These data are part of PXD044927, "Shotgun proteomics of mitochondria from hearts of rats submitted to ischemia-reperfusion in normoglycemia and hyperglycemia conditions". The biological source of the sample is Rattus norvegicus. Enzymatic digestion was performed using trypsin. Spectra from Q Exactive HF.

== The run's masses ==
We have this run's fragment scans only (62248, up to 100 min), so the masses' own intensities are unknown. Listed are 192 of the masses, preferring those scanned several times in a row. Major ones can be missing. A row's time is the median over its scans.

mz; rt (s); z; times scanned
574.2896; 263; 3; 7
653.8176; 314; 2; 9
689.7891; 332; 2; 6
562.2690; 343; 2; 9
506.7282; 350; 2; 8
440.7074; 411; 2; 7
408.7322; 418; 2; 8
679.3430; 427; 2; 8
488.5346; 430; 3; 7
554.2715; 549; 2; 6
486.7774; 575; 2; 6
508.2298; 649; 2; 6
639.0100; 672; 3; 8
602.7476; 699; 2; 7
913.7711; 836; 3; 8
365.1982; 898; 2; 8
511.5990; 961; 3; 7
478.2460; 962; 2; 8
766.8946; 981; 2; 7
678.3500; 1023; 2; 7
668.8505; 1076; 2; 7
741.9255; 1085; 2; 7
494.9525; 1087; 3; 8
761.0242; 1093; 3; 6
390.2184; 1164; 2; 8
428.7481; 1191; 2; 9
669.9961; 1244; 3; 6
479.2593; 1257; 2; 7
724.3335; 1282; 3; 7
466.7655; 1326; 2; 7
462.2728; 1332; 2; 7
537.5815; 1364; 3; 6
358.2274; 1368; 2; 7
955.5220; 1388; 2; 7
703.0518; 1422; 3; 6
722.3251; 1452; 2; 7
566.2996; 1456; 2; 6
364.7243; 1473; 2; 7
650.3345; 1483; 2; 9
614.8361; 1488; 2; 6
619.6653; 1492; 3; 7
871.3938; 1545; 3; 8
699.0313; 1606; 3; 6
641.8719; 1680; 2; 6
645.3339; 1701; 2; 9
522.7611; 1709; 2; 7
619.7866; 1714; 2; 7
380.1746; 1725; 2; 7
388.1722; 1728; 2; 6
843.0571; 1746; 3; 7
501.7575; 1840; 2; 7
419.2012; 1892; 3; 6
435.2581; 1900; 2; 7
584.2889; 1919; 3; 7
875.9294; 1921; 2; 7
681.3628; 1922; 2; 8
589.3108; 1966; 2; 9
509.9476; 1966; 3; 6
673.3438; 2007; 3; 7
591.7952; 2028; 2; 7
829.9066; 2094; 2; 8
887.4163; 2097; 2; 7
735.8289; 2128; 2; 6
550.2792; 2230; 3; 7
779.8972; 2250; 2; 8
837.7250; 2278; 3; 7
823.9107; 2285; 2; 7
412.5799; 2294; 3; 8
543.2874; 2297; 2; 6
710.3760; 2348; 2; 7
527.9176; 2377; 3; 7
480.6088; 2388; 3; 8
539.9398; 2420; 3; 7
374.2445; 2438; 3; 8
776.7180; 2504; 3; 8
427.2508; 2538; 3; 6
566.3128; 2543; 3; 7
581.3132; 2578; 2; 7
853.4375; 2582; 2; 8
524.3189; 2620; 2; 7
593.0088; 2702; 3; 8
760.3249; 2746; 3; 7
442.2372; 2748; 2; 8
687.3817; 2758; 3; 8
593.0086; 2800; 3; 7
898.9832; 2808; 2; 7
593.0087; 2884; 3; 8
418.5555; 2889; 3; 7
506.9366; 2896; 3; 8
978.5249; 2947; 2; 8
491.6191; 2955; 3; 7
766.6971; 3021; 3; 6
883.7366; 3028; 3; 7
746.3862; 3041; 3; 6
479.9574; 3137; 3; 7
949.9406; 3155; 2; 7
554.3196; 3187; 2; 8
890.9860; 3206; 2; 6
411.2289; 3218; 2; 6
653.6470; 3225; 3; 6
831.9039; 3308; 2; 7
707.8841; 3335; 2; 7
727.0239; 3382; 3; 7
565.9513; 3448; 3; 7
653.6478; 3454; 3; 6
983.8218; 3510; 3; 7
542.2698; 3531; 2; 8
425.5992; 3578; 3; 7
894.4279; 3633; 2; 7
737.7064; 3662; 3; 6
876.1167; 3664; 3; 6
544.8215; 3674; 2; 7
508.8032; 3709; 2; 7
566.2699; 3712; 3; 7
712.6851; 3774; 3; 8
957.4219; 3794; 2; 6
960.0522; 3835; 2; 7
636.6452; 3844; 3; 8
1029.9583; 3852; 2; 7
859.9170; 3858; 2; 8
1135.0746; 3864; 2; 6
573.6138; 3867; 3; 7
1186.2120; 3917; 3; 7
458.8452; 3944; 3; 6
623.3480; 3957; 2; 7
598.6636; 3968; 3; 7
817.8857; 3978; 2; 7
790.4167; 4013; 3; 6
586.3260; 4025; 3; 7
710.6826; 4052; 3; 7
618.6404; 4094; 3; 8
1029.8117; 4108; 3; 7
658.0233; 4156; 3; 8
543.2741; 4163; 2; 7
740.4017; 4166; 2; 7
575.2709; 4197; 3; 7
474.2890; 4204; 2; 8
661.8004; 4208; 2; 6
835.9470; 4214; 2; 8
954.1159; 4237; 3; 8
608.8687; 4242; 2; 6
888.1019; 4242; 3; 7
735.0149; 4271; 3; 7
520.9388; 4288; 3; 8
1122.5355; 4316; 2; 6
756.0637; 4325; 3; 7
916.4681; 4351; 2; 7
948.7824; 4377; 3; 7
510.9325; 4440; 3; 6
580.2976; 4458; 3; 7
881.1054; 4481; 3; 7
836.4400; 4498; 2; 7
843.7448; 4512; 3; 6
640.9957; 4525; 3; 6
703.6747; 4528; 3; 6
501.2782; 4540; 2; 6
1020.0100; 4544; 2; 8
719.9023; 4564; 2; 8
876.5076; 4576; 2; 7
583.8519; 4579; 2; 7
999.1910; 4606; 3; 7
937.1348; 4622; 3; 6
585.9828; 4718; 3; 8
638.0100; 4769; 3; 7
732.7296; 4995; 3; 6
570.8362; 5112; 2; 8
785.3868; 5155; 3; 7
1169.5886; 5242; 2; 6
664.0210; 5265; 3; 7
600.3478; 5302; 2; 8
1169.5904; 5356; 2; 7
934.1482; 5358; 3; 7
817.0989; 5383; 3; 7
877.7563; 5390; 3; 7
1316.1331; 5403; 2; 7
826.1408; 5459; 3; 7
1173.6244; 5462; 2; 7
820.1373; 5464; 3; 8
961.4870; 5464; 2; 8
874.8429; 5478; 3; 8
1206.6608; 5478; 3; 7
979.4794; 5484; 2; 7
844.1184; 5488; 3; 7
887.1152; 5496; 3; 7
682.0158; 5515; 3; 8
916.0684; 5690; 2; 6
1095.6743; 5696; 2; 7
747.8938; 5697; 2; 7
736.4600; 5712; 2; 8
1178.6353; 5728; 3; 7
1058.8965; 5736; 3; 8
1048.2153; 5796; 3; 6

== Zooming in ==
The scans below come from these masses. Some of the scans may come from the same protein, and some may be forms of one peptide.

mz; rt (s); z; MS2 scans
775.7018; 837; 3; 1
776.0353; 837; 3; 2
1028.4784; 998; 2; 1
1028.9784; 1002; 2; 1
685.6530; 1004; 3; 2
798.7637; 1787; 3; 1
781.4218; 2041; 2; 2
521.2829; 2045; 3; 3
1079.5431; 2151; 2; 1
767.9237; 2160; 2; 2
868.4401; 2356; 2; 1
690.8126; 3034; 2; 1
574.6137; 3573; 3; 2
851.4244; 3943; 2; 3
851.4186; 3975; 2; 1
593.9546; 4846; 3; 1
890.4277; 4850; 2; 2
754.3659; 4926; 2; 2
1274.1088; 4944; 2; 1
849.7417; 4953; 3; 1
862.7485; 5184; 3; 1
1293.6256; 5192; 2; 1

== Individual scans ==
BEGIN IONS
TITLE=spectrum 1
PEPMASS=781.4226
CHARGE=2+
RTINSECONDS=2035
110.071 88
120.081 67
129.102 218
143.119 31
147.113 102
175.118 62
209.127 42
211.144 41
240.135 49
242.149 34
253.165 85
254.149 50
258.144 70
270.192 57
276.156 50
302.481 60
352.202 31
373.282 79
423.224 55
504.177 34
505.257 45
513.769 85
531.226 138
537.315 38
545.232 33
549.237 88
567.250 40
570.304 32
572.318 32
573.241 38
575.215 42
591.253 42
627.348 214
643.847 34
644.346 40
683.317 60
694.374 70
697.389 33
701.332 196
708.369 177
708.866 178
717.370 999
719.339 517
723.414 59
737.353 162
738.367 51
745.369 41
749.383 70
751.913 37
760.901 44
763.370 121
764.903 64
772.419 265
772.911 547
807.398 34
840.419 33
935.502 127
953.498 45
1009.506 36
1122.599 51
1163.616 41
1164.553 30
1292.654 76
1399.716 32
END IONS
Peptide: LRELDRNELFEK
Certainty: confident
Source protein: Dynamin-like GTPase OPA1, mitochondrial (Opa1, Q2TA68)
Peak annotations: 120.08 -> imm F, 129.10 -> y1-18, 147.11 -> y1, 253.17 -> b2-17, 258.14 -> y2-18, 270.19 -> b2, 276.16 -> y2, 423.22 -> y3, 505.26 -> b8-17^2+, 513.77 -> b8^2+, 627.35 -> b5, 643.85 -> b10^2+, 644.35 -> b10^2+ iso1, 708.37 -> b11^2+, 708.87 -> b11^2+ iso1, 772.42 -> prec-18^2+, 772.91 -> prec-17^2+, 935.50 -> y7, 1009.51 -> b8-17, 1122.60 -> b9-17, 1163.62 -> y9, 1292.65 -> y10

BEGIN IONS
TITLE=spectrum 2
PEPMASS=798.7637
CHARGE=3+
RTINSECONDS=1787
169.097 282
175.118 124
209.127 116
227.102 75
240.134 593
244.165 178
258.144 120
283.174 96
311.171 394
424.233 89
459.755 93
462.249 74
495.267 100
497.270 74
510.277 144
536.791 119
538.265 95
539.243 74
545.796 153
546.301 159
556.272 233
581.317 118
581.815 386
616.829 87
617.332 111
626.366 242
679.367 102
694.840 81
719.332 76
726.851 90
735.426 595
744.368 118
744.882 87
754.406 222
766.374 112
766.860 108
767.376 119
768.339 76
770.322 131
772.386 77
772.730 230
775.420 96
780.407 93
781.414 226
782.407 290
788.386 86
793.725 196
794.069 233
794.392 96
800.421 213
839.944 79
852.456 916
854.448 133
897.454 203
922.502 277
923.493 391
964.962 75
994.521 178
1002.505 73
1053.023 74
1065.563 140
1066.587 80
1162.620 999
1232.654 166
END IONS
Peptide: unassigned

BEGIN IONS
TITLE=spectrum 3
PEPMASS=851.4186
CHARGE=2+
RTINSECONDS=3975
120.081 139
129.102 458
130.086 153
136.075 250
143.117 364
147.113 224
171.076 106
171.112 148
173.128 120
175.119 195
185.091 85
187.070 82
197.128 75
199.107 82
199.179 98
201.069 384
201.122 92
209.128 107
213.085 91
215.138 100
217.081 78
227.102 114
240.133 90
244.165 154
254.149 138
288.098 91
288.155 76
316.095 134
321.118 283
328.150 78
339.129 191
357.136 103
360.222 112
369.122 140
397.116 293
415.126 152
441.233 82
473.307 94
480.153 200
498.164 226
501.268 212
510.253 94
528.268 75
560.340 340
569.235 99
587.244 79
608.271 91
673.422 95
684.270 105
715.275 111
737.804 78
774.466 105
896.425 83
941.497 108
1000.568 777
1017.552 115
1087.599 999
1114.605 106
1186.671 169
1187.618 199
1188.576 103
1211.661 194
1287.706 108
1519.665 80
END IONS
Peptide: EGC(nem)TVSPETISLNVK
Certainty: confident
Source protein: Dynamin-like GTPase OPA1, mitochondrial (Opa1, Q2TA68)
Peak annotations: 129.10 -> y1-18, 130.09 -> y1-17, 147.11 -> y1, 187.07 -> b2, 288.16 -> TVS internal, 328.15 -> PET internal, 360.22 -> y3, 397.12 -> b3-18, 415.13 -> b3, 441.23 -> PETI internal, 473.31 -> y4, 498.16 -> b4-18, 528.27 -> PETIS internal, 560.34 -> y5, 673.42 -> y6, 684.27 -> b6-18, 774.47 -> y7, 1000.57 -> y9, 1087.60 -> y10, 1186.67 -> y11, 1287.71 -> y12

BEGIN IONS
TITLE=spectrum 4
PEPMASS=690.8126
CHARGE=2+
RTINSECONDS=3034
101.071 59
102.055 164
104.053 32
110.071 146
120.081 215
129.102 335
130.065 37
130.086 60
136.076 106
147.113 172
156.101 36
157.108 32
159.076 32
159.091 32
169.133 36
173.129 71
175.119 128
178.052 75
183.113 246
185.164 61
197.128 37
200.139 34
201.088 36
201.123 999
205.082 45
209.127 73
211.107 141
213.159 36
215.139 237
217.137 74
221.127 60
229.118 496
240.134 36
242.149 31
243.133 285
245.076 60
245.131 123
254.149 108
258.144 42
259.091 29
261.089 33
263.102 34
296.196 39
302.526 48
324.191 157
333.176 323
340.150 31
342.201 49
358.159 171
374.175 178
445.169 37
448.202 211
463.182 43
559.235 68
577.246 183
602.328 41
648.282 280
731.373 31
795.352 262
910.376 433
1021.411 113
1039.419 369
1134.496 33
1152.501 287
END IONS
Peptide: EVLEDFAEDGEK
Certainty: confident
Source protein: Dynamin-like GTPase OPA1, mitochondrial (Opa1, Q2TA68)
Peak annotations: 102.06 -> a1, 120.08 -> imm F, 129.10 -> y1-18, 130.09 -> y1-17, 147.11 -> y1, 185.16 -> VL-28 internal, 201.09 -> AE internal, 201.12 -> a2, 211.11 -> b2-18, 213.16 -> VL internal, 215.14 -> LE-28 internal, 229.12 -> b2, 243.13 -> LE internal, 245.08 -> ED internal, 258.14 -> y2-18, 263.10 -> DF internal, 324.19 -> b3-18, 333.18 -> y3, 340.15 -> LED-18 internal, 342.20 -> b3, 358.16 -> LED internal, 448.20 -> y4, 463.18 -> EDFA internal, 559.24 -> y5-18, 577.25 -> y5, 648.28 -> y6, 795.35 -> y7, 910.38 -> y8, 1021.41 -> y9-18, 1039.42 -> y9, 1134.50 -> y10-18, 1152.50 -> y10

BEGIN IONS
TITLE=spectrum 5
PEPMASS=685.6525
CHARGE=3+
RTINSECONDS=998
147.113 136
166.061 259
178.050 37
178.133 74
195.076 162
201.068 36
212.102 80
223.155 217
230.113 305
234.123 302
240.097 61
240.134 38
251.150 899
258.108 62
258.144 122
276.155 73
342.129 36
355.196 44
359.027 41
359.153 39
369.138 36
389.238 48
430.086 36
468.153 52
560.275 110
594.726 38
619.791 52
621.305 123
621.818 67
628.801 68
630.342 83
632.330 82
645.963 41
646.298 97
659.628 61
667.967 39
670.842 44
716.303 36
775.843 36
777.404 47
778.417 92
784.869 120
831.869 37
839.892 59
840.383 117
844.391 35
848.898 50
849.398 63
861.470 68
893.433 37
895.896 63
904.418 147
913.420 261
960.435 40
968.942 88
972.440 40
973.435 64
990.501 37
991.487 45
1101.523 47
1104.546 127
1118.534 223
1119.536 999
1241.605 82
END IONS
Peptide: TQEQC(nem)VHNETKNELEK
Certainty: confident
Source protein: Dynamin-like GTPase OPA1, mitochondrial (Opa1, Q2TA68)
Peak annotations: 147.11 -> y1, 212.10 -> b2-18, 230.11 -> b2, 258.14 -> y2-18, 276.16 -> y2, 342.13 -> b3-17, 359.15 -> b3, 389.24 -> y3, 621.31 -> y10^2+, 632.33 -> y5, 670.84 -> y11^2+, 784.87 -> y12^2+, 839.89 -> y13-18^2+, 840.38 -> y13-17^2+, 848.90 -> y13^2+, 849.40 -> y13^2+ iso1, 861.47 -> y7, 904.42 -> y14-18^2+, 913.42 -> y14^2+, 968.94 -> y15-17^2+, 990.50 -> y8, 1104.55 -> y9, 1241.61 -> y10

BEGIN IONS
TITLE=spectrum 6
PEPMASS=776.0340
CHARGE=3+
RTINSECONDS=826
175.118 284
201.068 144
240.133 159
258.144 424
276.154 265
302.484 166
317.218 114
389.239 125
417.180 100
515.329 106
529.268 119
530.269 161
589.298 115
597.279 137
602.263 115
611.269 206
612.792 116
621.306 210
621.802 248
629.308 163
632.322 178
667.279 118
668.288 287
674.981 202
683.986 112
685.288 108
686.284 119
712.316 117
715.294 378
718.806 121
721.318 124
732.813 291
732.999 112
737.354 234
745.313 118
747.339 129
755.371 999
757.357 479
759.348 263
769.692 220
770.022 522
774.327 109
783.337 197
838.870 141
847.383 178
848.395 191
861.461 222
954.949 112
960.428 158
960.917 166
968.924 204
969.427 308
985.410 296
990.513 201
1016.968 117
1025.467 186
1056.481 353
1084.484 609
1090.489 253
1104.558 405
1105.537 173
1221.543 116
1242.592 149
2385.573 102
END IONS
Peptide: NRTQEQC(nem)VHNETKNELEK isolated at M+1
Certainty: confident
Source protein: Dynamin-like GTPase OPA1, mitochondrial (Opa1, Q2TA68)
Peak annotations: 258.14 -> y2-18, 276.15 -> y2, 389.24 -> y3, 602.26 -> b9-18^2+, 611.27 -> b9^2+, 612.79 -> y10-17^2+, 621.31 -> y10^2+, 621.80 -> y10^2+ iso1, 632.32 -> y5, 668.29 -> b10^2+, 732.81 -> b11^2+, 757.36 -> b6, 769.69 -> prec-18^3+, 770.02 -> prec-17^3+, 774.33 -> b12-18^2+, 783.34 -> b12^2+, 838.87 -> b13-17^2+, 847.38 -> b13^2+, 861.46 -> y7, 968.92 -> b15^2+, 969.43 -> b15^2+ iso1, 985.41 -> b7, 990.51 -> y8, 1016.97 -> b16-17^2+, 1025.47 -> b16^2+, 1056.48 -> a8, 1084.48 -> b8, 1104.56 -> y9, 1221.54 -> b9

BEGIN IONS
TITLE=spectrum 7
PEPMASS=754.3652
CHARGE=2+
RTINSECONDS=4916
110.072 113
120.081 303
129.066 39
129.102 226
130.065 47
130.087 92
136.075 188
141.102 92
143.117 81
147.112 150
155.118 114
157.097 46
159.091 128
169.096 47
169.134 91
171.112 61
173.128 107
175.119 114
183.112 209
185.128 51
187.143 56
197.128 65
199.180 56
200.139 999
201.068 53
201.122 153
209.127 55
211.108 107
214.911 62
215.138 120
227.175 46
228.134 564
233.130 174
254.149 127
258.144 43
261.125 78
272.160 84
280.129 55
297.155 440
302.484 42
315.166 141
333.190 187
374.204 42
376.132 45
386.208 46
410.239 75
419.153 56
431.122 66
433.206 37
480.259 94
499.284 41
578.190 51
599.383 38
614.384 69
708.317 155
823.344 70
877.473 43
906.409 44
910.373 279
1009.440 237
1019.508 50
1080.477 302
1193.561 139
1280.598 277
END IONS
Peptide: NLSLAVSDC(nem)FWK
Certainty: confident
Source protein: Dynamin-like GTPase OPA1, mitochondrial (Opa1, Q2TA68)
Peak annotations: 120.08 -> imm F, 129.10 -> y1-18, 130.09 -> y1-17, 143.12 -> AV-28 internal, 147.11 -> y1, 159.09 -> imm W, 171.11 -> AV internal, 173.13 -> LS-28 internal, 183.11 -> LS-18 internal, 185.13 -> LA internal, 200.14 -> a2, 201.12 -> LS internal, 211.11 -> b2-17, 228.13 -> b2, 254.15 -> SLA-18 internal, 258.14 -> AVS internal, 272.16 -> SLA internal, 297.16 -> b3-18, 315.17 -> b3, 333.19 -> y2, 376.13 -> C(nem)F internal, 410.24 -> b4-18, 431.12 -> SDC(nem) internal, 480.26 -> y3, 499.28 -> b5, 578.19 -> SDC(nem)F internal, 708.32 -> y4, 823.34 -> y5, 910.37 -> y6, 1009.44 -> y7, 1080.48 -> y8, 1193.56 -> y9, 1280.60 -> y10

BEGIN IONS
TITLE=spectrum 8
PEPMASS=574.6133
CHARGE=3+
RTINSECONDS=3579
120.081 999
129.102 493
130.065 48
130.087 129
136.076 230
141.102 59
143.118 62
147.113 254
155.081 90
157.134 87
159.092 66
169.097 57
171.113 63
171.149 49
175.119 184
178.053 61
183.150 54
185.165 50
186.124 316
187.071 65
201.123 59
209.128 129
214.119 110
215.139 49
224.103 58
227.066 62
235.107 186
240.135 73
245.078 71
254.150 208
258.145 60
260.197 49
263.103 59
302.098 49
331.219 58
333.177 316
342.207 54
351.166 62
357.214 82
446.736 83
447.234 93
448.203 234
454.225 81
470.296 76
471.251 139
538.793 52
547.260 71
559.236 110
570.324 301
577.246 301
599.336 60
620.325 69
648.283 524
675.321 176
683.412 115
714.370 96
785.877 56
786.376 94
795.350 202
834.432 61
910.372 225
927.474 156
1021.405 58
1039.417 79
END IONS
Relative to scan 4, this peptide measures about 341.21 Da heavier. Shared peaks include that scan's y1, y3, y4, y5, y6, y7, y8 and y9. Shifted by that mass: scan 4's b2 to 570.32 (b5 here), b3 to 683.41 (b6 here).
Peptide: NVKEVLEDFAEDGEK
Certainty: confident
Source protein: Dynamin-like GTPase OPA1, mitochondrial (Opa1, Q2TA68)
Peak annotations: 120.08 -> imm F, 129.10 -> y1-18, 130.09 -> y1-17, 147.11 -> y1, 186.12 -> a2, 187.07 -> GE internal, 214.12 -> b2, 227.07 -> ED-18 internal, 235.11 -> DF-28 internal, 245.08 -> ED internal, 258.15 -> y2-18, 263.10 -> DF internal, 302.10 -> EDG internal, 333.18 -> y3, 357.21 -> VKE internal, 448.20 -> y4, 454.23 -> b4-17, 470.30 -> KEVL internal, 471.25 -> b4, 559.24 -> y5-18, 570.32 -> b5, 577.25 -> y5, 648.28 -> y6, 683.41 -> b6, 795.35 -> y7, 910.37 -> y8, 927.47 -> b8, 1021.41 -> y9-18, 1039.42 -> y9

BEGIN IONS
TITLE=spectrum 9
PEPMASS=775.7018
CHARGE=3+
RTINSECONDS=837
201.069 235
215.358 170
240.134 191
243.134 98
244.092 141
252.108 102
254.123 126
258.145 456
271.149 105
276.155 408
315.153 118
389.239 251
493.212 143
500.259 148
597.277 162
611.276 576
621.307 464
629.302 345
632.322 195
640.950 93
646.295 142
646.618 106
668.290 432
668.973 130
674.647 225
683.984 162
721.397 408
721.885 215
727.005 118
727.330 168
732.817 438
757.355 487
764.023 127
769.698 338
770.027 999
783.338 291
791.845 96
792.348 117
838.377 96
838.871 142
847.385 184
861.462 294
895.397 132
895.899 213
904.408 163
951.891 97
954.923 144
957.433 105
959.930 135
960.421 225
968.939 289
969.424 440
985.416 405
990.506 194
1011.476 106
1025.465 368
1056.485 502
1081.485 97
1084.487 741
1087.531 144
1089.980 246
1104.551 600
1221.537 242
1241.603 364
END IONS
Relative to scan 5, the neutral mass is about 270.15 Da heavier. The peaks in common include that scan's y2, y3, y5, y7, y8, y9, y10 and y10^2+. Shifted by that mass: that scan's b2 to 500.26 (b4 here), b3 to 629.30 (b5 here).
Peptide: NRTQEQC(nem)VHNETKNELEK
Certainty: confident
Source protein: Dynamin-like GTPase OPA1, mitochondrial (Opa1, Q2TA68)
Peak annotations: 243.13 -> EL internal, 244.09 -> NE internal, 252.11 -> HN internal, 254.12 -> b2-17, 258.15 -> y2-18, 271.15 -> b2, 276.16 -> y2, 315.15 -> b5^2+, 389.24 -> y3, 493.21 -> b7^2+, 500.26 -> b4, 611.28 -> b9^2+, 621.31 -> y10^2+, 629.30 -> b5, 632.32 -> y5, 668.29 -> b10^2+, 732.82 -> b11^2+, 757.36 -> b6, 769.70 -> prec-18^3+, 770.03 -> prec-17^3+, 783.34 -> b12^2+, 838.38 -> b13-18^2+, 838.87 -> b13-17^2+, 847.39 -> b13^2+, 861.46 -> y7, 895.40 -> b14-18^2+, 895.90 -> b14-17^2+, 904.41 -> b14^2+, 959.93 -> b15-18^2+, 960.42 -> b15-17^2+, 968.94 -> b15^2+, 985.42 -> b7, 990.51 -> y8, 1025.47 -> b16^2+, 1056.49 -> a8, 1081.49 -> b17-17^2+, 1084.49 -> b8, 1087.53 -> y9-17, 1089.98 -> b17^2+, 1104.55 -> y9, 1221.54 -> b9, 1241.60 -> y10

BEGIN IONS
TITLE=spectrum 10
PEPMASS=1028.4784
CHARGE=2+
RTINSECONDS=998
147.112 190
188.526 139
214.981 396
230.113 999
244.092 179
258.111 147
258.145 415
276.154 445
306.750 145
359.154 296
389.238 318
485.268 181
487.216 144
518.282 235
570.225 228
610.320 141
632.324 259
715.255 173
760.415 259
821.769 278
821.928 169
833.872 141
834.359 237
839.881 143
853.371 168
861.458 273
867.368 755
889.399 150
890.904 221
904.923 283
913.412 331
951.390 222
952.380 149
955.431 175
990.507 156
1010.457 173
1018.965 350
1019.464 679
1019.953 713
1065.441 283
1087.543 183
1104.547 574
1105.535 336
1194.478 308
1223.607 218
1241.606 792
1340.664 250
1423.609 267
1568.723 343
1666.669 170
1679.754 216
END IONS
Peptide: TQEQC(nem)VHNETKNELEK isolated at M+1
Certainty: confident
Source protein: Dynamin-like GTPase OPA1, mitochondrial (Opa1, Q2TA68)
Peak annotations: 147.11 -> y1, 230.11 -> b2, 244.09 -> NE internal, 258.15 -> y2-18, 276.15 -> y2, 359.15 -> b3, 389.24 -> y3, 485.27 -> KNEL internal, 487.22 -> b4, 518.28 -> y4, 632.32 -> y5, 715.26 -> b5, 760.42 -> y6, 833.87 -> b13^2+, 839.88 -> y13-18^2+, 861.46 -> y7, 904.92 -> y14-17^2+, 913.41 -> y14^2+, 951.39 -> b7, 990.51 -> y8, 1018.97 -> prec-18^2+, 1019.46 -> prec-17^2+, 1065.44 -> b8, 1087.54 -> y9-17, 1104.55 -> y9, 1194.48 -> b9, 1223.61 -> y10-18, 1241.61 -> y10, 1340.66 -> y11, 1423.61 -> b11, 1568.72 -> y12, 1679.75 -> y13-17

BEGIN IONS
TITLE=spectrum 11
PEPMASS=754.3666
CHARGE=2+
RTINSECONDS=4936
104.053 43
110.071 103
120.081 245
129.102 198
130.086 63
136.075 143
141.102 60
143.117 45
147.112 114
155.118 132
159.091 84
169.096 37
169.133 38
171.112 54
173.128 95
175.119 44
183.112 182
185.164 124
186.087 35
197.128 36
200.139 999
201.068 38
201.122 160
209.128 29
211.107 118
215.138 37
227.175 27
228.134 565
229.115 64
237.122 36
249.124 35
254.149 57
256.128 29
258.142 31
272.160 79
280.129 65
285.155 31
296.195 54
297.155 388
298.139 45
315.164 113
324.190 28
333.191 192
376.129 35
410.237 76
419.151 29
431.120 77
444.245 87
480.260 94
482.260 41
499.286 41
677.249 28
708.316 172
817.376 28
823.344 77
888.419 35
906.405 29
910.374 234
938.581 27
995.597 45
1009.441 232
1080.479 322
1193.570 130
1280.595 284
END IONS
The same precursor as scan 7 and at about the same time. Recurring here: that scan's y3, y4, y5, y6, y7, y8, y9 and y10.
Peptide: NLSLAVSDC(nem)FWK
Certainty: confident
Source protein: Dynamin-like GTPase OPA1, mitochondrial (Opa1, Q2TA68)
Peak annotations: 120.08 -> imm F, 129.10 -> y1-18, 130.09 -> y1-17, 143.12 -> AV-28 internal, 147.11 -> y1, 159.09 -> imm W, 171.11 -> AV internal, 173.13 -> LS-28 internal, 183.11 -> LS-18 internal, 200.14 -> a2, 201.12 -> LS internal, 211.11 -> b2-17, 228.13 -> b2, 254.15 -> SLA-18 internal, 258.14 -> AVS internal, 272.16 -> SLA internal, 297.16 -> b3-18, 298.14 -> b3-17, 315.16 -> b3, 333.19 -> y2, 376.13 -> C(nem)F internal, 410.24 -> b4-18, 431.12 -> SDC(nem) internal, 480.26 -> y3, 482.26 -> b5-17, 499.29 -> b5, 708.32 -> y4, 823.34 -> y5, 910.37 -> y6, 1009.44 -> y7, 1080.48 -> y8, 1193.57 -> y9, 1280.60 -> y10

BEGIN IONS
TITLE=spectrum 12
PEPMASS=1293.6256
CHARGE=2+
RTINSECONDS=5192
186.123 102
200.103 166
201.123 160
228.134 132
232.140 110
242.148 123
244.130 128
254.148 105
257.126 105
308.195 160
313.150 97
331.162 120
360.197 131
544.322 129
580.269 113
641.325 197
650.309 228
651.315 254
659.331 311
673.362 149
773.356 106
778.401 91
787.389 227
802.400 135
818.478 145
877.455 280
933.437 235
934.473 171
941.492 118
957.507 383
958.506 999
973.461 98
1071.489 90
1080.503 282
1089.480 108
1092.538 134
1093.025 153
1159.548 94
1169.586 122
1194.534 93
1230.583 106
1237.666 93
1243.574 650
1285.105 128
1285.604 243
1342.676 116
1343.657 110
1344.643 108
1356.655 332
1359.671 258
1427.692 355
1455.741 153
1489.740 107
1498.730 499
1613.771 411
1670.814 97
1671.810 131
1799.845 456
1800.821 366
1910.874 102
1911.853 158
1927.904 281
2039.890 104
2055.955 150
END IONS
Peptide: SISDKQQWDAAIYFMEEALQGR
Certainty: fairly confident
Source protein: Dynamin-like GTPase OPA1, mitochondrial (Opa1, Q2TA68)
Peak annotations: 201.12 -> b2, 232.14 -> y2, 242.15 -> LQ internal, 244.13 -> DK internal, 257.13 -> QQ internal, 313.15 -> SDK-18 internal, 331.16 -> SDK internal, 360.20 -> y3, 544.32 -> y5, 641.33 -> b6-18, 659.33 -> b6, 673.36 -> y6, 787.39 -> b7, 802.40 -> y7, 933.44 -> y8, 973.46 -> b8, 1071.49 -> b9-17, 1080.50 -> y9, 1092.54 -> y18^2+, 1159.55 -> b10, 1230.58 -> b11, 1243.57 -> y10, 1285.11 -> prec-17^2+, 1285.60 -> prec-17^2+ iso1, 1343.66 -> b12, 1356.66 -> y11, 1427.69 -> y12, 1498.73 -> y13, 1613.77 -> y14, 1799.85 -> y15, 1910.87 -> y16-17, 1927.90 -> y16, 2055.96 -> y17

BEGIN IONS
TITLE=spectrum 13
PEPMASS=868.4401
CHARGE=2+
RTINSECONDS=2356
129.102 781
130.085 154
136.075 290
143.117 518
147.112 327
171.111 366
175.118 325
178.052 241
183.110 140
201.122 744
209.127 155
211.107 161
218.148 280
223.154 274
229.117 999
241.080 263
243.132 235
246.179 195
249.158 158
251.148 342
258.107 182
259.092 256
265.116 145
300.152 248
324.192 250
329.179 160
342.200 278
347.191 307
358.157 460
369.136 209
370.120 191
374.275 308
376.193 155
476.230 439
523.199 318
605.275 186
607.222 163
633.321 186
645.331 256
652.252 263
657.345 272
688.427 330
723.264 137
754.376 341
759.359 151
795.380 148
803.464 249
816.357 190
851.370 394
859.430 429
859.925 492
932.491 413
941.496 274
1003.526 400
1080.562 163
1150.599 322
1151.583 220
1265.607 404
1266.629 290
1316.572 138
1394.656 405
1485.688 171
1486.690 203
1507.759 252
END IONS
Relative to scan 4, this peptide measures about 355.26 Da heavier. Recurring here: scan 4's b2, b3 and y1. Moved by the same mass: scan 4's y3 to 688.43 (y6 here), y4 to 803.46 (y7 here), y5 to 932.49 (y8 here), y6 to 1003.53 (y9 here), y7 to 1150.60 (y10 here).
Peptide: EVLEDFAEDGEKKVK
Certainty: confident
Source protein: Dynamin-like GTPase OPA1, mitochondrial (Opa1, Q2TA68)
Peak annotations: 129.10 -> y1-18, 130.09 -> y1-17, 147.11 -> y1, 201.12 -> a2, 211.11 -> b2-18, 229.12 -> b2, 246.18 -> y2, 324.19 -> b3-18, 342.20 -> b3, 358.16 -> LED internal, 374.28 -> y3, 633.32 -> y11^2+, 688.43 -> y6, 754.38 -> y13^2+, 795.38 -> b14^2+, 803.46 -> y7, 859.43 -> prec-18^2+, 859.93 -> prec-17^2+, 932.49 -> y8, 1003.53 -> y9, 1150.60 -> y10, 1265.61 -> y11, 1394.66 -> y12, 1507.76 -> y13

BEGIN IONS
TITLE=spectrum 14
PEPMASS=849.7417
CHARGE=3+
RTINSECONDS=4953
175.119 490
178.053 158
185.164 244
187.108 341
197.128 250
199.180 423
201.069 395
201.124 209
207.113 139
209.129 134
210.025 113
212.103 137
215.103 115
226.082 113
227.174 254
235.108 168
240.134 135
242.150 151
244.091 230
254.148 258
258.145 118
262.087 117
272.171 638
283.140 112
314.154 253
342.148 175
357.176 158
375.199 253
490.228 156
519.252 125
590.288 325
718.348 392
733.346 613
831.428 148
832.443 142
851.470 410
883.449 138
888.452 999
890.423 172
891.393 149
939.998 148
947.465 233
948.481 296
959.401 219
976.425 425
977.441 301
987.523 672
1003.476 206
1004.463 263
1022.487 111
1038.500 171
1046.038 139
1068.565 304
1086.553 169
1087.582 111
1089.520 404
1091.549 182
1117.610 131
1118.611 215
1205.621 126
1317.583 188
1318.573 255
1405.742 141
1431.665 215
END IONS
Peptide: AYMQNPNAIILC(nem)IQDGSVDAER isolated at M+1
Certainty: fairly confident
Source protein: Dynamin-like GTPase OPA1, mitochondrial (Opa1, Q2TA68)
Peak annotations: 175.12 -> y1, 207.11 -> a2, 235.11 -> b2, 283.14 -> PNA internal, 357.18 -> IQD internal, 375.20 -> y3, 490.23 -> y4, 733.35 -> y7, 959.40 -> y9-17, 976.43 -> y9, 1003.48 -> b9, 1089.52 -> y10, 1317.58 -> y11

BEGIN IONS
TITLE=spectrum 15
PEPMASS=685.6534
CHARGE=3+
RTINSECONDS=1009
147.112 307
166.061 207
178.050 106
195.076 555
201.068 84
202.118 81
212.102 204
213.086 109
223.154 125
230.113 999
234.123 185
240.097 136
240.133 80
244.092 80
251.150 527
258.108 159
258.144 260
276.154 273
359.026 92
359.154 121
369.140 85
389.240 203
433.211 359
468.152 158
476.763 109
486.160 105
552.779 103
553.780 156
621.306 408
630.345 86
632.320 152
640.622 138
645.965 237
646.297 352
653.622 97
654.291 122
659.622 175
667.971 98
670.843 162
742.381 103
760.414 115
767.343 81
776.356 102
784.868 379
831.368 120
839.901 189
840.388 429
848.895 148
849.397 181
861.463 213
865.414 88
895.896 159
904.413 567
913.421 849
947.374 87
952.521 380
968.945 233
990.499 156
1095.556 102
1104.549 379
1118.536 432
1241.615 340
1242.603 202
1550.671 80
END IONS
Same precursor as scan 5 and at about the same time. Recurring here: scan 5's y8, y9, y10, y10^2+, y11^2+, y12^2+, y13^2+ and y14^2+.
Peptide: TQEQC(nem)VHNETKNELEK
Certainty: confident
Source protein: Dynamin-like GTPase OPA1, mitochondrial (Opa1, Q2TA68)
Peak annotations: 147.11 -> y1, 202.12 -> a2, 212.10 -> b2-18, 213.09 -> b2-17, 230.11 -> b2, 240.10 -> QE-18 internal, 244.09 -> NE internal, 258.11 -> QE internal, 258.14 -> y2-18, 276.15 -> y2, 359.15 -> b3, 389.24 -> y3, 468.15 -> EQC(nem)-18 internal, 486.16 -> EQC(nem) internal, 552.78 -> y9^2+, 621.31 -> y10^2+, 632.32 -> y5, 670.84 -> y11^2+, 760.41 -> y6, 776.36 -> y12-17^2+, 784.87 -> y12^2+, 839.90 -> y13-18^2+, 840.39 -> y13-17^2+, 848.90 -> y13^2+, 849.40 -> y13^2+ iso1, 861.46 -> y7, 904.41 -> y14-18^2+, 913.42 -> y14^2+, 968.95 -> y15-17^2+, 990.50 -> y8, 1104.55 -> y9, 1241.62 -> y10

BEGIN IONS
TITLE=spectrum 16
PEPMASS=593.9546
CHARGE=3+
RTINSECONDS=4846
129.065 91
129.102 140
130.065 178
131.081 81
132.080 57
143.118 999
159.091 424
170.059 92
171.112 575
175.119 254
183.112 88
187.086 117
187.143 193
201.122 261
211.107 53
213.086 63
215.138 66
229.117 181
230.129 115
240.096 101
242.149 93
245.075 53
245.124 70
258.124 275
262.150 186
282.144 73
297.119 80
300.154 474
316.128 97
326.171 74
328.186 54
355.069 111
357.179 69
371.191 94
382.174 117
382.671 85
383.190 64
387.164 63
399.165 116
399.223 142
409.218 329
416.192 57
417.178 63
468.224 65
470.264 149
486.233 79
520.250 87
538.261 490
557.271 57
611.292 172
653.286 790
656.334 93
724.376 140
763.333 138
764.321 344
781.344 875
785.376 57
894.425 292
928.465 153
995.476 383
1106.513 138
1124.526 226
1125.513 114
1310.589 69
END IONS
Peptide: AVEVAWETLQDEFSR
Certainty: confident
Source protein: Dynamin-like GTPase OPA1, mitochondrial (Opa1, Q2TA68)
Peak annotations: 143.12 -> a2, 159.09 -> imm W, 171.11 -> b2, 175.12 -> y1, 187.14 -> TL-28 internal, 201.12 -> VE-28 internal, 211.11 -> VE-18 internal, 215.14 -> TL internal, 229.12 -> VE internal, 230.13 -> AW-28 internal, 242.15 -> LQ internal, 245.08 -> DE internal, 245.12 -> y2-17, 258.12 -> AW internal, 262.15 -> y2, 282.14 -> b3-18, 300.15 -> b3, 316.13 -> WE internal, 328.19 -> VEV internal, 357.18 -> LQD internal, 382.17 -> y6-18^2+, 387.16 -> AWE internal, 399.17 -> WET-18 internal, 399.22 -> b4, 409.22 -> y3, 417.18 -> WET internal, 470.26 -> b5, 486.23 -> EVAW internal, 520.25 -> y4-18, 538.26 -> y4, 653.29 -> y5, 656.33 -> b6, 763.33 -> y6-18, 764.32 -> y6-17, 781.34 -> y6, 785.38 -> b7, 894.43 -> y7, 995.48 -> y8, 1106.51 -> y9-18, 1124.53 -> y9, 1310.59 -> y10

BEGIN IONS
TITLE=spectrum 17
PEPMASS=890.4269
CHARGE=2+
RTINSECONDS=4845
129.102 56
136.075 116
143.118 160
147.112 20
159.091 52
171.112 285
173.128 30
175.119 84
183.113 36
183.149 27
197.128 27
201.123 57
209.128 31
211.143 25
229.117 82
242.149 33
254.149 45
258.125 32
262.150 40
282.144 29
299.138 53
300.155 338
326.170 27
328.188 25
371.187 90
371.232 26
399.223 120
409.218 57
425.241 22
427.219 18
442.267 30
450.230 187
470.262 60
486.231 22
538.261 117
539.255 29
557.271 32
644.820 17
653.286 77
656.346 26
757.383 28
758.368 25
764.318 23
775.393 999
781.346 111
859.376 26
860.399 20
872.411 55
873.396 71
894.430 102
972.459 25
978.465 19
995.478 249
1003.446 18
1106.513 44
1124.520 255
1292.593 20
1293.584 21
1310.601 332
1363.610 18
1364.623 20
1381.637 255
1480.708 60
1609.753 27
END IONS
Same neutral mass as scan 16, in a different charge state and at about the same time. Shared peaks include that scan's y3, y4, y5, y6, y7, y8, y9 and y10.
Peptide: AVEVAWETLQDEFSR
Certainty: fairly confident
Source protein: Dynamin-like GTPase OPA1, mitochondrial (Opa1, Q2TA68)
Peak annotations: 143.12 -> a2, 159.09 -> imm W, 171.11 -> b2, 175.12 -> y1, 201.12 -> VE-28 internal, 229.12 -> VE internal, 242.15 -> LQ internal, 258.13 -> AW internal, 262.15 -> y2, 282.14 -> b3-18, 300.16 -> b3, 328.19 -> VEV internal, 399.22 -> b4, 409.22 -> y3, 442.27 -> a5, 470.26 -> b5, 486.23 -> EVAW internal, 538.26 -> y4, 653.29 -> y5, 764.32 -> y6-17, 781.35 -> y6, 894.43 -> y7, 995.48 -> y8, 1106.51 -> y9-18, 1124.52 -> y9, 1292.59 -> y10-18, 1293.58 -> y10-17, 1310.60 -> y10, 1381.64 -> y11, 1480.71 -> y12, 1609.75 -> y13

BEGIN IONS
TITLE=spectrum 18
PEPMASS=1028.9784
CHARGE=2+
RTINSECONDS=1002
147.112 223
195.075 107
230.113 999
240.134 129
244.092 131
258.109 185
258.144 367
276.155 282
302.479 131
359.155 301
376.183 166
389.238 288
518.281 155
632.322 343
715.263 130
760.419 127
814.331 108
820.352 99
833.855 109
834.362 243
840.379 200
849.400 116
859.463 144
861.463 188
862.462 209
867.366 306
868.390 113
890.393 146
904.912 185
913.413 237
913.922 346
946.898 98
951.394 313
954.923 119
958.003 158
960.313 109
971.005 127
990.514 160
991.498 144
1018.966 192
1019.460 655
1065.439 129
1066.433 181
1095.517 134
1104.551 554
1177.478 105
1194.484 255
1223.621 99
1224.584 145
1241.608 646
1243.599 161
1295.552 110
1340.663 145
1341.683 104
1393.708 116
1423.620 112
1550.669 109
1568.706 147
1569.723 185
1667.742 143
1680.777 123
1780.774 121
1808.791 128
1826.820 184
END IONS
Peptide: TQEQC(nem)VHNETKNELEK isolated at M+2
Certainty: confident
Source protein: Dynamin-like GTPase OPA1, mitochondrial (Opa1, Q2TA68)
Peak annotations: 147.11 -> y1, 230.11 -> b2, 244.09 -> NE internal, 258.11 -> QE internal, 258.14 -> y2-18, 276.16 -> y2, 359.16 -> b3, 389.24 -> y3, 518.28 -> y4, 632.32 -> y5, 715.26 -> b5, 760.42 -> y6, 814.33 -> b6, 833.86 -> b13^2+, 834.36 -> b13^2+ iso1, 840.38 -> y13-17^2+, 861.46 -> y7, 862.46 -> y7 iso1, 890.39 -> b14^2+, 904.91 -> y14-17^2+, 913.41 -> y14^2+, 913.92 -> y14^2+ iso1, 951.39 -> b7, 954.92 -> b15^2+, 990.51 -> y8, 1018.97 -> prec-18^2+, 1019.46 -> prec-17^2+, 1065.44 -> b8, 1104.55 -> y9, 1194.48 -> b9, 1224.58 -> y10-17, 1241.61 -> y10, 1340.66 -> y11, 1423.62 -> b11, 1808.79 -> y14-17

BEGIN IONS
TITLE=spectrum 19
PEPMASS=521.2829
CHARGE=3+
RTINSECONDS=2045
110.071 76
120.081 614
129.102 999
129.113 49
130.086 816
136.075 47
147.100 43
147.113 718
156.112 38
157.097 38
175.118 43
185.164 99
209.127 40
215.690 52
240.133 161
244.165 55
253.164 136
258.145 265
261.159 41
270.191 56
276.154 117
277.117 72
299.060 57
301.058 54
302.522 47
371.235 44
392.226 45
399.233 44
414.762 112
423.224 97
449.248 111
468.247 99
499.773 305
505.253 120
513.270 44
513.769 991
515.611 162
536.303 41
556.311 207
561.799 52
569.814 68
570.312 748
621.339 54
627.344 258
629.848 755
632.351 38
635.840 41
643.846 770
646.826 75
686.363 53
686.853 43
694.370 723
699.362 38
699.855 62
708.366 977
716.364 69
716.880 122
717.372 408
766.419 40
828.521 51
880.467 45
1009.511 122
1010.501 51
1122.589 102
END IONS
Same neutral mass as scan 1, in a different charge state and at about the same time. The peaks in common include scan 1's b2, b5, b8^2+, b10^2+, b11^2+, y1, y2 and y3.
Peptide: LRELDRNELFEK
Certainty: confident
Source protein: Dynamin-like GTPase OPA1, mitochondrial (Opa1, Q2TA68)
Peak annotations: 120.08 -> imm F, 129.10 -> y1-18, 129.11 -> imm R, 130.09 -> y1-17, 147.11 -> y1, 253.16 -> b2-17, 258.15 -> y2-18, 261.16 -> LF internal, 270.19 -> b2, 276.15 -> y2, 277.12 -> FE internal, 371.24 -> a3, 392.23 -> b6^2+, 399.23 -> b3, 423.22 -> y3, 449.25 -> b7^2+, 468.25 -> y7^2+, 505.25 -> b8-17^2+, 513.77 -> b8^2+, 515.61 -> prec-17^3+, 536.30 -> y4, 561.80 -> b9-17^2+, 570.31 -> b9^2+, 627.34 -> b5, 643.85 -> b10^2+, 646.83 -> y10^2+, 699.36 -> b11-18^2+, 699.86 -> b11-17^2+, 708.37 -> b11^2+, 716.36 -> y11-17^2+, 766.42 -> b6-17, 880.47 -> b7-17, 1009.51 -> b8-17, 1122.59 -> b9-17

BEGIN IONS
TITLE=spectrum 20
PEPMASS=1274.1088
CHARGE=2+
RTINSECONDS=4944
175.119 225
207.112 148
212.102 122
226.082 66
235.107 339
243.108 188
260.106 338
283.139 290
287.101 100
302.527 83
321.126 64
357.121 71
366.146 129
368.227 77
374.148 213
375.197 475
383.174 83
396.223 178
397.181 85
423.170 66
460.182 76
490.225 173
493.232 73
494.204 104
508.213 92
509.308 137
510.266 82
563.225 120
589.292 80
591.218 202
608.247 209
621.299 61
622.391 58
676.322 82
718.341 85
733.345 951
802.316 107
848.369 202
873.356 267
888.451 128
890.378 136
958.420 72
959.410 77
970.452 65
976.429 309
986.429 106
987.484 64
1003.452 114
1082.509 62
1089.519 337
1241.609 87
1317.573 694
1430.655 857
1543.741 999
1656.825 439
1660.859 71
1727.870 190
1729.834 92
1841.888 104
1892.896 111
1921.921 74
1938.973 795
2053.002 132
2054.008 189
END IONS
Peptide: AYMQNPNAIILC(nem)IQDGSVDAER isolated at M+1
Certainty: confident
Source protein: Dynamin-like GTPase OPA1, mitochondrial (Opa1, Q2TA68)
Peak annotations: 175.12 -> y1, 207.11 -> a2, 212.10 -> NP internal, 235.11 -> b2, 243.11 -> QN internal, 260.11 -> MQ internal, 283.14 -> PNA internal, 366.15 -> b3, 374.15 -> MQN internal, 375.20 -> y3, 396.22 -> PNAI internal, 397.18 -> NPNA internal, 423.17 -> YMQ internal, 490.23 -> y4, 494.20 -> b4, 509.31 -> PNAII internal, 589.29 -> y5, 591.22 -> b5-17, 608.25 -> b5, 622.39 -> PNAIIL internal, 676.32 -> y6, 733.35 -> y7, 802.32 -> b7-17, 848.37 -> y8, 873.36 -> b8-17, 890.38 -> b8, 958.42 -> y9-18, 959.41 -> y9-17, 976.43 -> y9, 986.43 -> b9-17, 1003.45 -> b9, 1082.51 -> y19-17^2+, 1089.52 -> y10, 1317.57 -> y11, 1430.66 -> y12, 1543.74 -> y13, 1656.83 -> y14, 1727.87 -> y15, 1841.89 -> y16, 1921.92 -> y17-17, 1938.97 -> y17, 2053.00 -> y18, 2054.01 -> y18 iso1

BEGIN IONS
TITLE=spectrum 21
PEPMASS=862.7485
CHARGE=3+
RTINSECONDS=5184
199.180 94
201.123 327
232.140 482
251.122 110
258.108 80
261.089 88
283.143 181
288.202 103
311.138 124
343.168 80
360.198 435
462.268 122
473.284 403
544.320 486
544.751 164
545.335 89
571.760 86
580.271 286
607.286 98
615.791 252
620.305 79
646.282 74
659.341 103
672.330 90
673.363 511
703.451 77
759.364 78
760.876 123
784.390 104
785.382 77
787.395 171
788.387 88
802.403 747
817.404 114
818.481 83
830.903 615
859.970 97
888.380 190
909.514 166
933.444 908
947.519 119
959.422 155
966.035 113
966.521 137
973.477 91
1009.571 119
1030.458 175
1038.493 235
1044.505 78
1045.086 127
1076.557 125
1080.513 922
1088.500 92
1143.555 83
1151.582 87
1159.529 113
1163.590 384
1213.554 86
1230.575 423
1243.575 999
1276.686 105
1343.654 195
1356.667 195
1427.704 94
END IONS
Same neutral mass as scan 12, at another charge and at about the same time. The peaks in common include scan 12's y5, y6, y7, y8, y9, y10, y11 and y12.
Peptide: SISDKQQWDAAIYFMEEALQGR
Certainty: confident
Source protein: Dynamin-like GTPase OPA1, mitochondrial (Opa1, Q2TA68)
Peak annotations: 201.12 -> b2, 232.14 -> y2, 258.11 -> DAA internal, 261.09 -> ME internal, 283.14 -> YF-28 internal, 311.14 -> YF internal, 343.17 -> y3-17, 360.20 -> y3, 473.28 -> y4, 544.32 -> y5, 544.75 -> b9^2+, 571.76 -> b10-17^2+, 580.27 -> b10^2+, 615.79 -> b11^2+, 659.34 -> b6, 672.33 -> b12^2+, 673.36 -> y6, 784.39 -> y7-18, 785.38 -> y7-17, 787.40 -> b7, 802.40 -> y7, 933.44 -> y8, 973.48 -> b8, 1080.51 -> y9, 1088.50 -> b9, 1159.53 -> b10, 1213.55 -> b11-17, 1230.58 -> b11, 1243.58 -> y10, 1343.65 -> b12, 1356.67 -> y11, 1427.70 -> y12

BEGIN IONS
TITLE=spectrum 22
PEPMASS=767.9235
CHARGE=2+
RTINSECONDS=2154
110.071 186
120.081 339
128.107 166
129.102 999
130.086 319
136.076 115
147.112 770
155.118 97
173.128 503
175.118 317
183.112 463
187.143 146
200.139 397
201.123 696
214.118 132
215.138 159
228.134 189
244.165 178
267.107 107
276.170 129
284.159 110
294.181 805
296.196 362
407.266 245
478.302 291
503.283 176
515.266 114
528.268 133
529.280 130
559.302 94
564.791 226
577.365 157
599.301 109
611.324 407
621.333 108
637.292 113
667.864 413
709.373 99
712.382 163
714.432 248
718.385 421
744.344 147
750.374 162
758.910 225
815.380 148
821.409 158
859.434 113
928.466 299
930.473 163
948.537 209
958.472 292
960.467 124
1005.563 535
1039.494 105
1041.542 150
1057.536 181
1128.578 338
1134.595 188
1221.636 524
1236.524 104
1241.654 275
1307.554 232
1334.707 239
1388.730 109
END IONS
Peptide: VTLSEGPHHVALFK
Certainty: confident
Source protein: Dynamin-like GTPase OPA1, mitochondrial (Opa1, Q2TA68)
Peak annotations: 110.07 -> imm H, 120.08 -> imm F, 129.10 -> y1-18, 130.09 -> y1-17, 147.11 -> y1, 173.13 -> a2, 183.11 -> b2-18, 187.14 -> TL-28 internal, 201.12 -> b2, 215.14 -> TL internal, 276.17 -> y2-18, 294.18 -> y2, 296.20 -> b3-18, 407.27 -> y3, 478.30 -> y4, 503.28 -> y9^2+, 529.28 -> b10^2+, 564.79 -> b11^2+, 577.37 -> y5, 611.32 -> y11^2+, 621.33 -> b12^2+, 667.86 -> y12^2+, 709.37 -> y13-18^2+, 714.43 -> y6, 718.39 -> y13^2+, 758.91 -> prec-18^2+, 821.41 -> b8, 930.47 -> a9, 948.54 -> y8, 958.47 -> b9, 1005.56 -> y9, 1057.54 -> b10, 1128.58 -> b11, 1134.60 -> y10, 1221.64 -> y11, 1241.65 -> b12, 1334.71 -> y12, 1388.73 -> b13

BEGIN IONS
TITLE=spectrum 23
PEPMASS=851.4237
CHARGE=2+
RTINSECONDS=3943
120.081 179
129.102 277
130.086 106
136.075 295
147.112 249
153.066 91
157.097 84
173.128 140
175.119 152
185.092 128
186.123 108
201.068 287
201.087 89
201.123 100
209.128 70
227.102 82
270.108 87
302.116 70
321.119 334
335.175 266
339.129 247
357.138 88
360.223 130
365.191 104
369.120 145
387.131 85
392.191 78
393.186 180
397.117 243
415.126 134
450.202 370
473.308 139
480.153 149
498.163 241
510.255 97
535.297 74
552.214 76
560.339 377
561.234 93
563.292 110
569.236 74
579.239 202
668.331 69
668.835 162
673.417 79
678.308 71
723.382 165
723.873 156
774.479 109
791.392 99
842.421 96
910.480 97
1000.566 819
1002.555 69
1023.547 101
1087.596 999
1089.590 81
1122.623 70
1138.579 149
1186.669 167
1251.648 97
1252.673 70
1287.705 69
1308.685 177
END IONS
The same precursor as scan 3. Shared peaks include scan 3's y4, y5, y6, y7, y9, y10, y11 and y12.
Peptide: EGC(nem)TVSPETISLNVK
Certainty: confident
Source protein: Dynamin-like GTPase OPA1, mitochondrial (Opa1, Q2TA68)
Peak annotations: 129.10 -> y1-18, 130.09 -> y1-17, 147.11 -> y1, 360.22 -> y3, 387.13 -> a3, 397.12 -> b3-18, 415.13 -> b3, 473.31 -> y4, 498.16 -> b4-18, 535.30 -> y10-18^2+, 560.34 -> y5, 673.42 -> y6, 774.48 -> y7, 842.42 -> prec-18^2+, 1000.57 -> y9, 1087.60 -> y10, 1186.67 -> y11, 1287.71 -> y12

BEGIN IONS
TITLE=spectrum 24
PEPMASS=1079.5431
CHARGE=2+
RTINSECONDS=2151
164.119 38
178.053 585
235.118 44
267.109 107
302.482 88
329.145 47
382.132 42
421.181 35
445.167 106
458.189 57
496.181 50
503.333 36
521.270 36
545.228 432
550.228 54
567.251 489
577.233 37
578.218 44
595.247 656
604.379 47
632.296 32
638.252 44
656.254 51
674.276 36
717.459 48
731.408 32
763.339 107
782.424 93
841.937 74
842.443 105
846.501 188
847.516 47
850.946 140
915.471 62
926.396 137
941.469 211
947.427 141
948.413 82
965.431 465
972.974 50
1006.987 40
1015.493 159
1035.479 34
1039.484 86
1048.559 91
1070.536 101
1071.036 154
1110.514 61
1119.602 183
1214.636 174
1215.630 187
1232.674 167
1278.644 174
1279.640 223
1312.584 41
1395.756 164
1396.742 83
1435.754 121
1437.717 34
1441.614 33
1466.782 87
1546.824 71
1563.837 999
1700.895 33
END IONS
Peptide: VNDEHPAYLASDEITTVRK
Certainty: confident
Source protein: Dynamin-like GTPase OPA1, mitochondrial (Opa1, Q2TA68)
Peak annotations: 235.12 -> HP internal, 267.11 -> EH internal, 329.15 -> b3, 382.13 -> DEH internal, 458.19 -> b4, 496.18 -> NDEH internal, 503.33 -> y4, 567.25 -> a5, 577.23 -> b5-18, 578.22 -> b5-17, 595.25 -> b5, 604.38 -> y5, 674.28 -> b6-18, 717.46 -> y6, 763.34 -> b7, 782.42 -> y14^2+, 841.94 -> y15-18^2+, 842.44 -> y15-17^2+, 846.50 -> y7, 850.95 -> y15^2+, 915.47 -> y16^2+, 926.40 -> b8, 972.97 -> y17^2+, 1039.48 -> b9, 1048.56 -> y9, 1070.54 -> prec-18^2+, 1071.04 -> prec-17^2+, 1110.51 -> b10, 1119.60 -> y10, 1232.67 -> y11, 1312.58 -> b12, 1395.76 -> y12, 1441.61 -> b13, 1466.78 -> y13, 1546.82 -> y14-17, 1563.84 -> y14, 1700.90 -> y15

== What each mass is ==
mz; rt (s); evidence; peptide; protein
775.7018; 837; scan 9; NRTQEQC(nem)VHNETKNELEK; Opa1
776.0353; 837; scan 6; NRTQEQC(nem)VHNETKNELEK isolated at M+1; Opa1
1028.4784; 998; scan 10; TQEQC(nem)VHNETKNELEK isolated at M+1; Opa1
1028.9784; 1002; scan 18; TQEQC(nem)VHNETKNELEK isolated at M+2; Opa1
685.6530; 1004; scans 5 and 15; TQEQC(nem)VHNETKNELEK; Opa1
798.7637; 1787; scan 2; unassigned; -
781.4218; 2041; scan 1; LRELDRNELFEK; Opa1
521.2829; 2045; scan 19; LRELDRNELFEK; Opa1
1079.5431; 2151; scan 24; VNDEHPAYLASDEITTVRK; Opa1
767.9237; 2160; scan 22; VTLSEGPHHVALFK; Opa1
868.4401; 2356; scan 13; EVLEDFAEDGEKKVK; Opa1
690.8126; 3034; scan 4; EVLEDFAEDGEK; Opa1
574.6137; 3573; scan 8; NVKEVLEDFAEDGEK; Opa1
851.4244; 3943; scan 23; EGC(nem)TVSPETISLNVK; Opa1
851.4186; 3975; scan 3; EGC(nem)TVSPETISLNVK; Opa1
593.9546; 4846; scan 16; AVEVAWETLQDEFSR; Opa1
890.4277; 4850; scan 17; AVEVAWETLQDEFSR; Opa1
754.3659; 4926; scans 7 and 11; NLSLAVSDC(nem)FWK; Opa1
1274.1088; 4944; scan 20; AYMQNPNAIILC(nem)IQDGSVDAER isolated at M+1; Opa1
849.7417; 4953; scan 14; AYMQNPNAIILC(nem)IQDGSVDAER isolated at M+1; Opa1
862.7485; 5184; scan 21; SISDKQQWDAAIYFMEEALQGR; Opa1
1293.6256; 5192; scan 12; SISDKQQWDAAIYFMEEALQGR; Opa1

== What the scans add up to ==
- Scans 1, 3, 4, 5, 6, 7, 8, 9, 10, 11, 12, 13, 14, 15, 16, 17, 18, 19, 20, 21, 22, 23 and 24: 13 peptides of Dynamin-like GTPase OPA1, mitochondrial (Opa1, Q2TA68). These scans cover residues 329-342, 373-387, 424-445, 543-554, 585-596, 669-683, 734-755, 780-797, 801-819 and 909-926 of its 960 residues.